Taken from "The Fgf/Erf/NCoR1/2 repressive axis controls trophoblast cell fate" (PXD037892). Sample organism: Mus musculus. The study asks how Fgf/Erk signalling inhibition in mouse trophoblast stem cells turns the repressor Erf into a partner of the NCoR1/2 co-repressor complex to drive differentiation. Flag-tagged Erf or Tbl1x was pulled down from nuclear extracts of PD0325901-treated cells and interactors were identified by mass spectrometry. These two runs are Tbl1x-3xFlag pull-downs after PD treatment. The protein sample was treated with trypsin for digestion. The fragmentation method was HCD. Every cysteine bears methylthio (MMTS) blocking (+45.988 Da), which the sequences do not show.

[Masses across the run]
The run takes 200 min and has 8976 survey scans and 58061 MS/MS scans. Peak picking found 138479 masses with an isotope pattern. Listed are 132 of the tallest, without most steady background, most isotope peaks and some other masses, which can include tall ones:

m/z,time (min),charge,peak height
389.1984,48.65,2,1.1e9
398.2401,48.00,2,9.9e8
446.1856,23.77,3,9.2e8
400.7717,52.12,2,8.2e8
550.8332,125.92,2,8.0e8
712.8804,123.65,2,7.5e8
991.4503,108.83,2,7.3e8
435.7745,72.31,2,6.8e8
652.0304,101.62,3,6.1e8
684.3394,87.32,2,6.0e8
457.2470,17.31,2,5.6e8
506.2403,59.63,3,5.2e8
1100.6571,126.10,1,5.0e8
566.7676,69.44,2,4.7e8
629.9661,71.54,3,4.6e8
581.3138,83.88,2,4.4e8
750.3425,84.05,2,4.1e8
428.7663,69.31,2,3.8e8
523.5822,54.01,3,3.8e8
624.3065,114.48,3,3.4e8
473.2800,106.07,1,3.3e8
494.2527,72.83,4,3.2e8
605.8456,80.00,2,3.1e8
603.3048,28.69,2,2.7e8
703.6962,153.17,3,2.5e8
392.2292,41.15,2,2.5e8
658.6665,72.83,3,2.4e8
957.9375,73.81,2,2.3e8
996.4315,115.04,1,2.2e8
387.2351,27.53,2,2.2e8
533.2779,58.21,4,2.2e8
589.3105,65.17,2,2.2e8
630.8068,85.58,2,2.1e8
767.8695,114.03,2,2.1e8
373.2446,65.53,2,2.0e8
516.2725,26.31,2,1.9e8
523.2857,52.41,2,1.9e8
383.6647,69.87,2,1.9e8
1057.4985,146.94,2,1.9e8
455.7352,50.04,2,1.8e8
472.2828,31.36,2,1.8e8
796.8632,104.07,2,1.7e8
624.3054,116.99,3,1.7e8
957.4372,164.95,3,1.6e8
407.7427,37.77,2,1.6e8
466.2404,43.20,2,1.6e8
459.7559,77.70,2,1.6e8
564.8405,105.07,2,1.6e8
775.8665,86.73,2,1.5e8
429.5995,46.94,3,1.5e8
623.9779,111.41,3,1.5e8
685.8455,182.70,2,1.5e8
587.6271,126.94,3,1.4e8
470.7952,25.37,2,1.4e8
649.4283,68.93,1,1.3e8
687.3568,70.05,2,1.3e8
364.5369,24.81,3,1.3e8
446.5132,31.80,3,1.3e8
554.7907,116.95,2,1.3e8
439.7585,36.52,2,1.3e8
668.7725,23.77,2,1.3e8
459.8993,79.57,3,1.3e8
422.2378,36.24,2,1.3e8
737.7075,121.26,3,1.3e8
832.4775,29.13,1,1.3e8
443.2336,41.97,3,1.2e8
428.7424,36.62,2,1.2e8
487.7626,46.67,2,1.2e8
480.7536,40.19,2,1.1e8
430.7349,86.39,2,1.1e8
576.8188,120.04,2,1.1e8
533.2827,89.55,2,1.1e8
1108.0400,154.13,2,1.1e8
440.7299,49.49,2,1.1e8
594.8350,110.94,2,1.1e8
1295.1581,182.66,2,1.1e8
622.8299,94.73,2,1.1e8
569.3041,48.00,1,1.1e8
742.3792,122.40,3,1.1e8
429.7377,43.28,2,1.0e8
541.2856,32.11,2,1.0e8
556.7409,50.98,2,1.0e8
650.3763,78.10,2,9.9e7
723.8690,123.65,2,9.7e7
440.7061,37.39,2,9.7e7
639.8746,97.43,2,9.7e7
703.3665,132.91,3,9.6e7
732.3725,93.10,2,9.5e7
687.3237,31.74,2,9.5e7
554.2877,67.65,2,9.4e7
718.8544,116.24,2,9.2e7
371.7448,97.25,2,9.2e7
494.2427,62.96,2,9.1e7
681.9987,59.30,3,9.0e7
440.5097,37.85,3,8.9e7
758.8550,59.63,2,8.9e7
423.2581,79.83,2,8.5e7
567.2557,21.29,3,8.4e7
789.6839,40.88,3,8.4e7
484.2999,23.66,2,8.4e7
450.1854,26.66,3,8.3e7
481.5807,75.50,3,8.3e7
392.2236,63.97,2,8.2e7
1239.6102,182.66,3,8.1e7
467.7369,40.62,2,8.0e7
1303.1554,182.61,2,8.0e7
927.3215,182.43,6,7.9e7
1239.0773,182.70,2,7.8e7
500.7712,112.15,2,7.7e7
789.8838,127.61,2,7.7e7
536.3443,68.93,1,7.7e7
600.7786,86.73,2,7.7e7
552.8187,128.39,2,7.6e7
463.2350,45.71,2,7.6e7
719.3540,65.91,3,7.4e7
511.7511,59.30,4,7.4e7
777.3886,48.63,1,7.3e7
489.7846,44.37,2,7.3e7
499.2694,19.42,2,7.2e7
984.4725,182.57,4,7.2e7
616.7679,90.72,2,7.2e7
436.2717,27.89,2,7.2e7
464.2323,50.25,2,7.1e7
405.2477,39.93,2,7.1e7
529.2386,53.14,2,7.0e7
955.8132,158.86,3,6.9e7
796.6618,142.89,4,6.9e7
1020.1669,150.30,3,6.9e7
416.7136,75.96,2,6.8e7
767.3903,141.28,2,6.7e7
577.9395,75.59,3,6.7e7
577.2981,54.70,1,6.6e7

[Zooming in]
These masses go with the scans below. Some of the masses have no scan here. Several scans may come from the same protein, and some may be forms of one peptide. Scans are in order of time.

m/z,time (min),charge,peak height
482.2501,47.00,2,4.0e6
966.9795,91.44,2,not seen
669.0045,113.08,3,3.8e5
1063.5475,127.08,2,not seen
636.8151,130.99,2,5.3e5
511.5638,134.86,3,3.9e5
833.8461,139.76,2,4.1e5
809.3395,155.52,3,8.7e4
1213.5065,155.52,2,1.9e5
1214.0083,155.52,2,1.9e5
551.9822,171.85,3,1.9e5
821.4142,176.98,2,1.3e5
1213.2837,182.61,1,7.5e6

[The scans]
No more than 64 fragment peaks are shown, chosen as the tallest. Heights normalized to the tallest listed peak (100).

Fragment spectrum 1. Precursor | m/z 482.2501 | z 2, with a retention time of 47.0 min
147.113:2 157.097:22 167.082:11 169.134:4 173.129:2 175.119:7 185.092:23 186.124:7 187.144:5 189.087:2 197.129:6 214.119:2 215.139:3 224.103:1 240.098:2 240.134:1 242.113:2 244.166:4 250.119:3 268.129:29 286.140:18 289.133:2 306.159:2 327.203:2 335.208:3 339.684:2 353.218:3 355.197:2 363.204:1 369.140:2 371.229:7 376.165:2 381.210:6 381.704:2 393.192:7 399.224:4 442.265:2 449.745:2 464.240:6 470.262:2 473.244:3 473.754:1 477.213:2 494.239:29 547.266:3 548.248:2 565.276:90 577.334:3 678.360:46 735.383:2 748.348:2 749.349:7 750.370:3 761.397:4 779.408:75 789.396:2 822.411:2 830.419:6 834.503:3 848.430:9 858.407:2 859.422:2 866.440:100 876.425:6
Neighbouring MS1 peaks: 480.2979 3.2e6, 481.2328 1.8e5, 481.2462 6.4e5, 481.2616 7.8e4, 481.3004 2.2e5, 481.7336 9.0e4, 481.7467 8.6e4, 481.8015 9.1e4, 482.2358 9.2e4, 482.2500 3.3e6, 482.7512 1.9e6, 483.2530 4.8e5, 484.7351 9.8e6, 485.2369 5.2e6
Peptide candidates:
1) PSTIATSMR 99%
From: Eukaryotic translation initiation factor 6 (Eif6, O55135)
Labelled peaks: a2 at 157.097, b2-H2O at 167.082, y1 at 175.119, b2 at 185.092, internal TI-CO at 187.144, internal ST at 189.087, internal TI-H2O at 197.129, internal TI at 215.139, b3-H2O at 268.129, b3 at 286.140, y2-NH3 at 289.133, y2 at 306.159, y6^2 at 339.684, a4 at 371.229, y3-NH3 at 376.165, b4-H2O at 381.210, y3 at 393.192, b4 at 399.224, a5 at 442.265, b5 at 470.262, precursor-H2O^2 at 473.244, y4-NH3 at 477.213, y4 at 494.239, y5-H2O at 547.266, y5-NH3 at 548.248, y5 at 565.276, y6 at 678.360, y7-H2O at 761.397, y7 at 779.408, y8-H2O at 848.430, y8 at 866.440

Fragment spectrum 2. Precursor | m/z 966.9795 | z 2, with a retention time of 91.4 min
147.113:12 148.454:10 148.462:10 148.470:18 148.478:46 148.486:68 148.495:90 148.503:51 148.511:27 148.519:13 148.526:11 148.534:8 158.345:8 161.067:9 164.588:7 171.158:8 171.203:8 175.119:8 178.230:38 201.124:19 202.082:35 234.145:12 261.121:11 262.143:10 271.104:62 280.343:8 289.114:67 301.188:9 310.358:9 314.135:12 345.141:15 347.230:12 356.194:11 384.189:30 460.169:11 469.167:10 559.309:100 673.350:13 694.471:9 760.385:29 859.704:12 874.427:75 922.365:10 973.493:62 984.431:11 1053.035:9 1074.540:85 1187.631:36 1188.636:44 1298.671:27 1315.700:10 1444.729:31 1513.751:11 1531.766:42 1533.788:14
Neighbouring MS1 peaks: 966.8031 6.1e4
Peptide candidates:
1) SNSLSEQLTVNSNPDTVK 99%
From: FK506-binding protein 15 (Fkbp15, Q6P9Q6)
Labelled peaks: y1 at 147.113, internal SL at 201.124, b2 at 202.082, a3 at 261.121, b3-H2O at 271.104, b3 at 289.114, internal PDT at 314.135, internal SEQ at 345.141, y3 at 347.230, b4-H2O at 384.189, y5 at 559.309, y6 at 673.350, y7 at 760.385, y8 at 874.427, y9 at 973.493, y10 at 1074.540, y11 at 1187.631, y11 13C at 1188.636, y12-NH3 at 1298.671, y12 at 1315.700, y13 at 1444.729, y14-H2O at 1513.751, y14 at 1531.766

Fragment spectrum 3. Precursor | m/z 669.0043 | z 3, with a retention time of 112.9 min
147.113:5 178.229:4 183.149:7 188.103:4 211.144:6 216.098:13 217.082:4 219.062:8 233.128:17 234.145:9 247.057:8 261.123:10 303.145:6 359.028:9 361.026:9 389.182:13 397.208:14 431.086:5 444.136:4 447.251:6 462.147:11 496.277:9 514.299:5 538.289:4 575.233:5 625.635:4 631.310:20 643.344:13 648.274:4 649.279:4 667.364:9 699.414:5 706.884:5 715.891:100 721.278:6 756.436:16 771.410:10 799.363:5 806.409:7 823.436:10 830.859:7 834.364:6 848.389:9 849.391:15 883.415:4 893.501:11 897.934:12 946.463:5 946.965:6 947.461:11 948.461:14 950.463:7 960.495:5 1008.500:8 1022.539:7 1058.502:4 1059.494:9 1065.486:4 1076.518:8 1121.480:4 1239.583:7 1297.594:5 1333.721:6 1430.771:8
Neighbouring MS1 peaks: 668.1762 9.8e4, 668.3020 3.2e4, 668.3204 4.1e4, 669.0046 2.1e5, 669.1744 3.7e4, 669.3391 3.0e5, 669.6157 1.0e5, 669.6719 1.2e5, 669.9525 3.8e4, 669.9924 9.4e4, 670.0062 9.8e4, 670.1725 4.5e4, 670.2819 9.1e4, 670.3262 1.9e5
Peptide candidates:
1) IPCSQPPTIEHGSINLPR 99%
From: Complement factor H (Cfh, P06909)
Labelled peaks: a2 at 183.149, b2 at 211.144, y8^2 at 447.251, internal PCSQ at 462.147, internal PPTIE at 538.289, b5 at 575.233, y17^3 at 631.310, y12^2 at 667.364, y6 at 699.414, y13-H2O^2 at 706.884, y13^2 at 715.891, y7 at 756.436, y14-NH3^2 at 771.410, y15^2 at 823.436, y8 at 893.501, y16^2 at 897.934, y17^2 at 946.463, y17^2 13C at 946.965, y17^2 13C2 at 947.461, y9 at 1022.539, y12 at 1333.721, y13 at 1430.771

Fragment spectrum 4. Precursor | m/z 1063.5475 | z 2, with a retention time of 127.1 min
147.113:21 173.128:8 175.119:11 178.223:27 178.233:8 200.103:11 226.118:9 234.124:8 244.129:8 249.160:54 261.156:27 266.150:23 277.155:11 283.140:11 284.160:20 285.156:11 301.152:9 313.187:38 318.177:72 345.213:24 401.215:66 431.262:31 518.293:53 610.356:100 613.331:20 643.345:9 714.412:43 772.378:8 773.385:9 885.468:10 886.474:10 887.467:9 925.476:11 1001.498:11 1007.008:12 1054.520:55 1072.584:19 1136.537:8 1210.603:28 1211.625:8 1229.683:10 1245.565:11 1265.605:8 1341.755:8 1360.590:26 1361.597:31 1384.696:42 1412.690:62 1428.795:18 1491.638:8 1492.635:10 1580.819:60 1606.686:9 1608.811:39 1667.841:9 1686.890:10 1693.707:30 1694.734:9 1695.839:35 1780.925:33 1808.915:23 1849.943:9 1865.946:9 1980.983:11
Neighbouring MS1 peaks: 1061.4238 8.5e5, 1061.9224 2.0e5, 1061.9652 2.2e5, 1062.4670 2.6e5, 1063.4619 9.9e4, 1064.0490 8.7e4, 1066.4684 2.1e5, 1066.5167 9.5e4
Peptide candidates:
1) LYYEESLRPNFPVSIGNK 99%
From: Complement factor H (Cfh, P06909)
Labelled peaks: y1 at 147.113, y2-NH3 at 244.129, a2 at 249.160, y2 at 261.156, internal PVS-H2O at 266.150, b2 at 277.155, internal PVS at 284.160, y3-NH3 at 301.152, y3 at 318.177, y4 at 431.262, y5 at 518.293, y7 at 714.412, y16^2 at 925.476, y17^2 at 1007.008, b8 at 1054.520, y10 at 1072.584, b10 at 1265.605, y12 at 1341.755, a11 at 1384.696, b11 at 1412.690, y13 at 1428.795, a13 at 1580.819, b13 at 1608.811, a14 at 1667.841, y15 at 1686.890, b14 at 1695.839, a15 at 1780.925, b15 at 1808.915, y16 at 1849.943, b16 at 1865.946
Likely also present: VANFSNMDEDDIELEPER/2 at m/z 1061.97, with y1 at 175.119, b3 at 285.156, y3 at 401.215, y5 at 643.345, y6 at 772.378, y7 at 885.468

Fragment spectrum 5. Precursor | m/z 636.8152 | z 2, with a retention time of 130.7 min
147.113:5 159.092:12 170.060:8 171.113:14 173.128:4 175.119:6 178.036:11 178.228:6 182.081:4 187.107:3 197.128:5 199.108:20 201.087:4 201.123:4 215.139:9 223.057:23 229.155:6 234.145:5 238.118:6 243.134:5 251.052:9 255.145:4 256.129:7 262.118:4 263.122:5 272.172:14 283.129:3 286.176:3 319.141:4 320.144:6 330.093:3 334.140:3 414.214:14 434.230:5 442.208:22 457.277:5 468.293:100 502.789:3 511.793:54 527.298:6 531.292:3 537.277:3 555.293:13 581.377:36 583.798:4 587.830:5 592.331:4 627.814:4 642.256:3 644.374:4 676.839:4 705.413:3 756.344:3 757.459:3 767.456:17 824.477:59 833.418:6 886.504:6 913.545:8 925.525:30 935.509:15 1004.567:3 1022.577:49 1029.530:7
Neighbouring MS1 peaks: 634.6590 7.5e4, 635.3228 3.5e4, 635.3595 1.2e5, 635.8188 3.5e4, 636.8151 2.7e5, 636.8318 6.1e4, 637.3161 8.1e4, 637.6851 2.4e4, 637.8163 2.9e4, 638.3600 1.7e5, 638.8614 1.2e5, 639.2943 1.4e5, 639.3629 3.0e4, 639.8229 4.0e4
Peptide candidates:
1) CTPTGWIPVPR 99%
From: Complement factor H (Cfh, P06909)
Labelled peaks: W immonium at 159.092, internal TP-CO at 171.113, y1 at 175.119, internal PV at 197.128, internal TP at 199.108, a2 at 223.057, internal PTG-H2O at 238.118, b2 at 251.052, y2-NH3 at 255.145, internal PTG at 256.129, y2 at 272.172, b3-H2O at 330.093, internal PTGW at 442.208, y4 at 468.293, y9-H2O^2 at 502.789, y9^2 at 511.793, internal PTGWI at 555.293, y5 at 581.377, precursor-H2O^2 at 627.814, y6 at 767.456, y7 at 824.477, y8 at 925.525, y9-H2O at 1004.567, y9 at 1022.577

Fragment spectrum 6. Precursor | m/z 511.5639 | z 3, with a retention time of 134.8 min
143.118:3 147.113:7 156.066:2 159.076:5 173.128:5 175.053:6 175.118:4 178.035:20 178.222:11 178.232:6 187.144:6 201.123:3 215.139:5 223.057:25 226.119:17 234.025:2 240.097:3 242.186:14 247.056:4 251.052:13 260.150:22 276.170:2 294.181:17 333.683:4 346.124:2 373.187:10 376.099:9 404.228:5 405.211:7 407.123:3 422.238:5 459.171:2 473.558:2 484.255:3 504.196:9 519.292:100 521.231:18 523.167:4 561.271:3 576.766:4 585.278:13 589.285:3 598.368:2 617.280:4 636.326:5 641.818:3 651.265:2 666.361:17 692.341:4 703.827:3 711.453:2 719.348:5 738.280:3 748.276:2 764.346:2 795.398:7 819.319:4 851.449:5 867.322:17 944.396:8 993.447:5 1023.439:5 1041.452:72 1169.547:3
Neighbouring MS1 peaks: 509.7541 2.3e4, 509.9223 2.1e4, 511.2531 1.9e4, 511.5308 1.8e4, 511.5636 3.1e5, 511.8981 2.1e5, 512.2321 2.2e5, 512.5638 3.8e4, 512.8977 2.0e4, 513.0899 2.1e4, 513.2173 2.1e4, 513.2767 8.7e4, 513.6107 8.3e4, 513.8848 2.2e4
Peptide candidates:
1) CTLKPCEFPQFK 99%
From: Complement factor H (Cfh, P06909)
Labelled peaks: y1 at 147.113, internal TL-CO at 187.144, internal TL at 215.139, a2 at 223.057, internal PQ at 226.119, internal LK at 242.186, internal PC at 247.056, b2 at 251.052, y4^2 at 260.150, y2-H2O at 276.170, y2 at 294.181, y5^2 at 333.683, b3-H2O at 346.124, internal FPQ at 373.187, internal PCE at 376.099, y3-H2O at 404.228, y3-NH3 at 405.211, y3 at 422.238, internal KPCE at 504.196, y4 at 519.292, y8^2 at 521.231, internal PCEF at 523.167, y9-NH3^2 at 576.766, y9^2 at 585.278, b5 at 589.285, y10^2 at 641.818, y5 at 666.361, y11^2 at 692.341, b6 at 738.280, internal PCEFPQ at 748.276, y6 at 795.398, b7 at 867.322, y7 at 944.396, y8-H2O at 1023.439, y8 at 1041.452, y9 at 1169.547

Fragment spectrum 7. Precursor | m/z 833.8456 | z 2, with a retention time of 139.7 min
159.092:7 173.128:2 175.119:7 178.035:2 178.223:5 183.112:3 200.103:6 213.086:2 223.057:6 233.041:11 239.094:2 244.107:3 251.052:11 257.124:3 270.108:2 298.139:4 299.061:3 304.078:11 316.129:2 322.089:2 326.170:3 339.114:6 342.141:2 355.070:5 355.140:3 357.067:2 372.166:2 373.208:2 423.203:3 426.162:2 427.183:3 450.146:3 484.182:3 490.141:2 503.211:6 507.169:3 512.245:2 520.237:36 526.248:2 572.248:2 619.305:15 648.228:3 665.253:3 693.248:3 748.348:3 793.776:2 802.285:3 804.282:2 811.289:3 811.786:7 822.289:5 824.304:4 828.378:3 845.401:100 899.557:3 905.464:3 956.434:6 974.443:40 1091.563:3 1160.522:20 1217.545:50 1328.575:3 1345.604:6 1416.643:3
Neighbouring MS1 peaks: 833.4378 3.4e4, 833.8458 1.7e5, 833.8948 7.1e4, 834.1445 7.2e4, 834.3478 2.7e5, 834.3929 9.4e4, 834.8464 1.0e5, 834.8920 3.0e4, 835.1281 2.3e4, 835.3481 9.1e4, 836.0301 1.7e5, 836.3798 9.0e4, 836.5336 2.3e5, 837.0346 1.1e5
Peptide candidates:
1) CTAQGWEPEVPCVR 99%
From: Complement factor H (Cfh, P06909)
Labelled peaks: W immonium at 159.092, y1 at 175.119, internal AQ at 200.103, a2 at 223.057, b2-H2O at 233.041, internal GW at 244.107, b2 at 251.052, internal AQG at 257.124, b3-H2O at 304.078, internal WE at 316.129, b3 at 322.089, internal PEV at 326.170, internal QGW at 372.166, y7^2 at 423.203, b4 at 450.146, b5-NH3 at 490.141, y4-NH3 at 503.211, b5 at 507.169, y4 at 520.237, y9-NH3^2 at 572.248, y5 at 619.305, a6 at 665.253, b6 at 693.248, y6 at 748.348, b7-H2O at 804.282, b7 at 822.289, y7-NH3 at 828.378, y7 at 845.401, y8-H2O at 956.434, y8 at 974.443, y9 at 1160.522, y10 at 1217.545, y11-NH3 at 1328.575, y11 at 1345.604, y12 at 1416.643

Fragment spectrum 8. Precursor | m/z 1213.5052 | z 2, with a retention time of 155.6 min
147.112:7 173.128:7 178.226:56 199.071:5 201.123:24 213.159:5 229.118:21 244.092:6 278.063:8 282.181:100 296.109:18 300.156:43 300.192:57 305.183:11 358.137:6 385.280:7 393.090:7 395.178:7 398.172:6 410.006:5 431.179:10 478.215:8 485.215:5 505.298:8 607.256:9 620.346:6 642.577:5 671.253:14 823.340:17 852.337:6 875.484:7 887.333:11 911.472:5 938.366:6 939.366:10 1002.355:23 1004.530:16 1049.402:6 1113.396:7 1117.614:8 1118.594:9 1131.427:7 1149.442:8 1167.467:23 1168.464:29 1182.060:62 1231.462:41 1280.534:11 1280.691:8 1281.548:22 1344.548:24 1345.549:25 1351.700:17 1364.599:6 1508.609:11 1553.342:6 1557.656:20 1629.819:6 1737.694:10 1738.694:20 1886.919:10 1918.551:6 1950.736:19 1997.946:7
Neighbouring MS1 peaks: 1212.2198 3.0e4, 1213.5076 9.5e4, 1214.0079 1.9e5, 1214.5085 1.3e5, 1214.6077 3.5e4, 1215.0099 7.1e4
Peptide candidates:
1) LSVLCQDNYLTQDSEEM[Oxidation]VCK 99%
From: Complement factor H (Cfh, P06909)
Labelled peaks: y1 at 147.112, a2 at 173.128, b2 at 201.123, b3-H2O at 282.181, y2 at 296.109, b3 at 300.192, internal QDN at 358.137, internal CQD at 393.090, y3 at 395.178, y4-CH4SO at 478.215, y5-CH4SO at 607.256, y5 at 671.253, y7 at 887.333, y8 at 1002.355, y9-NH3 at 1113.396, y10-CH4SO at 1167.467, y10-CH4SO 13C at 1168.464, y10 at 1231.462, y11 at 1344.548, y11 13C at 1345.549, y13-CH4SO at 1557.656
Likely also present: VEAIQSGNNYAYLEQLESLSAK/2 at m/z 1214.11, with b2 at 229.118, b3 at 300.156, y3 at 305.183, y5 at 505.298, y8 at 875.484, y9 at 1004.530, y10 at 1117.614, y12 at 1351.700, y17 at 1886.919

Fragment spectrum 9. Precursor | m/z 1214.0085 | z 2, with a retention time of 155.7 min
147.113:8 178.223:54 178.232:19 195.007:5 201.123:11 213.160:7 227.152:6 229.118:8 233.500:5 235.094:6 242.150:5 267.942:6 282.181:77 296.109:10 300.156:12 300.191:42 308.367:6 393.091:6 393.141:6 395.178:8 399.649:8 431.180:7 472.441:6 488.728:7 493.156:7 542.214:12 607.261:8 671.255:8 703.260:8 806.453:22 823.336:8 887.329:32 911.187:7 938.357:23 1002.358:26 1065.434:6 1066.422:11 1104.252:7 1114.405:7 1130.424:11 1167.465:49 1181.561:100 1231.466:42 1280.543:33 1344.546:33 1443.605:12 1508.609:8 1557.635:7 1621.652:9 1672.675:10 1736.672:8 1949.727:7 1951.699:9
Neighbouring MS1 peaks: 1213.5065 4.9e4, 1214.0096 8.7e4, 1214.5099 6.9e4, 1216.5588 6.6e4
Peptide candidates:
1) LSVLCQDNYLTQDSEEM[Oxidation]VCK picked at isotope +1 99%
From: Complement factor H (Cfh, P06909)
Labelled peaks: y1 at 147.113, b2 at 201.123, b3-H2O at 282.181, y2 at 296.109, b3 at 300.191, internal CQD at 393.091, internal DNY at 393.141, y3 at 395.178, internal SEEM[Oxidation] at 493.156, y4 at 542.214, y5-CH4SO at 607.261, y5 at 671.255, y7-CH4SO at 823.336, y7 at 887.329, y8-CH4SO at 938.357, y8 at 1002.358, b9-NH3 at 1065.434, y9-CH4SO at 1066.422, y9 at 1130.424, y10-CH4SO at 1167.465, y10 at 1231.466, y11-CH4SO at 1280.543, y11 at 1344.546, y12-CH4SO at 1443.605, y13 at 1621.652, y14-CH4SO at 1672.675, y14 at 1736.672, y16-CH4SO at 1949.727

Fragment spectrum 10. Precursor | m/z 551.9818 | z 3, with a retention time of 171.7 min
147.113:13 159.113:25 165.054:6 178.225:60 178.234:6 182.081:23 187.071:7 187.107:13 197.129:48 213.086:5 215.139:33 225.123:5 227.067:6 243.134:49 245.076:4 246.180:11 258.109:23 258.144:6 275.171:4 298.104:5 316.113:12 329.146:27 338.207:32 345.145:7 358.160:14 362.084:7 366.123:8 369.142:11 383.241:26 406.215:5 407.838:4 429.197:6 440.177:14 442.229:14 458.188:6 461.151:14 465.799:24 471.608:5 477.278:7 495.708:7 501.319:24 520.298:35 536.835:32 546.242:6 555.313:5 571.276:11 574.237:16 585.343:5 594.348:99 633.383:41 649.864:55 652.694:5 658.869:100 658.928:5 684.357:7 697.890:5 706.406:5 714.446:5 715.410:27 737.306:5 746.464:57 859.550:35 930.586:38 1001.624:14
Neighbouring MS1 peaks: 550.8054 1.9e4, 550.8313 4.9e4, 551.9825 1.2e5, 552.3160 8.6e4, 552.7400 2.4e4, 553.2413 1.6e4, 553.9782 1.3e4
Peptide candidates:
1) [Gln->pyro-Glu]-QILEDAAALIIHHVK 99%
From: Paired amphipathic helix protein Sin3a (Sin3a, Q60520)
Labelled peaks: y1 at 147.113, internal DA at 187.071, a2 at 197.129, internal LE-CO at 215.139, b2 at 225.123, internal ED-H2O at 227.067, internal LE at 243.134, internal ED at 245.076, y2 at 246.180, internal DAA at 258.109, internal EDA-H2O at 298.104, internal EDA at 316.113, internal DAAA at 329.146, b3 at 338.207, internal LED at 358.160, y3 at 383.241, internal LEDA at 429.197, y8^2 at 465.799, y13^3 at 477.278, y9^2 at 501.319, y4 at 520.298, y10^2 at 536.835, y11-H2O^2 at 585.343, y11^2 at 594.348, y5 at 633.383, y12-H2O^2 at 649.864, y12^2 at 658.869, y13-H2O^2 at 706.406, y13^2 at 715.410, y6 at 746.464, y7 at 859.550, y8 at 930.586, y9 at 1001.624

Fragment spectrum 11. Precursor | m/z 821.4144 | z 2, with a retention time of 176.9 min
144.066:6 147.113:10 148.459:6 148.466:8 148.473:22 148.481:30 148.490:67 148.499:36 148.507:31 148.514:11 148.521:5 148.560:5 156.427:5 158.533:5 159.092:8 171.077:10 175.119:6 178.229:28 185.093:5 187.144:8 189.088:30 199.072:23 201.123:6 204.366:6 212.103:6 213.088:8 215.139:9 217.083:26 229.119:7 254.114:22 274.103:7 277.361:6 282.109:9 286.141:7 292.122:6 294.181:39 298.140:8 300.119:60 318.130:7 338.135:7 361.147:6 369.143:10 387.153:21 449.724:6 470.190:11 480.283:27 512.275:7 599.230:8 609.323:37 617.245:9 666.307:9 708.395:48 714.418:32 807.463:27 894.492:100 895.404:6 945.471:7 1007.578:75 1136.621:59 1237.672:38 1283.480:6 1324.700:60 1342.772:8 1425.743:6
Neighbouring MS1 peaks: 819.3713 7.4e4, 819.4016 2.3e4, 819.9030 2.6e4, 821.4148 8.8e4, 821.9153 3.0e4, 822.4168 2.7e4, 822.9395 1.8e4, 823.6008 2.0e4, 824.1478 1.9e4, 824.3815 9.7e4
Peptide candidates:
1) DTTSTELSVVESVFK 99%
From: Eukaryotic translation initiation factor 6 (Eif6, O55135)
Labelled peaks: y1 at 147.113, a2 at 189.088, b2-H2O at 199.072, internal LS at 201.123, b2 at 217.083, internal VE at 229.119, y2 at 294.181, b3-H2O at 300.119, b3 at 318.130, b4-H2O at 387.153, y4 at 480.283, y5 at 609.323, b6-H2O at 617.245, y6 at 708.395, y7 at 807.463, y8 at 894.492, y9 at 1007.578, y10 at 1136.621, y11 at 1237.672, y12 at 1324.700, y13 at 1425.743

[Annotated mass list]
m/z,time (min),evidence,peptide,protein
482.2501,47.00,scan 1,PSTIATSMR,Eif6
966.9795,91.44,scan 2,SNSLSEQLTVNSNPDTVK,Fkbp15
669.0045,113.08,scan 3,IPCSQPPTIEHGSINLPR,Cfh
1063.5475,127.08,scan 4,LYYEESLRPNFPVSIGNK,Cfh
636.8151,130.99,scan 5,CTPTGWIPVPR,Cfh
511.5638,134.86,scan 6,CTLKPCEFPQFK,Cfh
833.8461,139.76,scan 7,CTAQGWEPEVPCVR,Cfh
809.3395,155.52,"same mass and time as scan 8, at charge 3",LSVLCQDNYLTQDSEEM[Oxidation]VCK,Cfh
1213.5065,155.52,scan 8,LSVLCQDNYLTQDSEEM[Oxidation]VCK,Cfh
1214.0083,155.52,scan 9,LSVLCQDNYLTQDSEEM[Oxidation]VCK picked at isotope +1,Cfh
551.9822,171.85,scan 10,[Gln->pyro-Glu]-QILEDAAALIIHHVK,Sin3a
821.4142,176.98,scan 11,DTTSTELSVVESVFK,Eif6
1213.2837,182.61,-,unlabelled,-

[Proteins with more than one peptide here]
- Scans 1 and 11: 2 peptides of Eukaryotic translation initiation factor 6 (Eif6, O55135). These scans cover residues 209-223 and 229-237 of its 245 residues.
- Scans 3, 4, 5, 6, 7, 8 and 9: 6 peptides of Complement factor H (Cfh, P06909). These scans cover residues 309-331, 335-352, 374-387, 832-851 and 865-882 of its 1234 residues.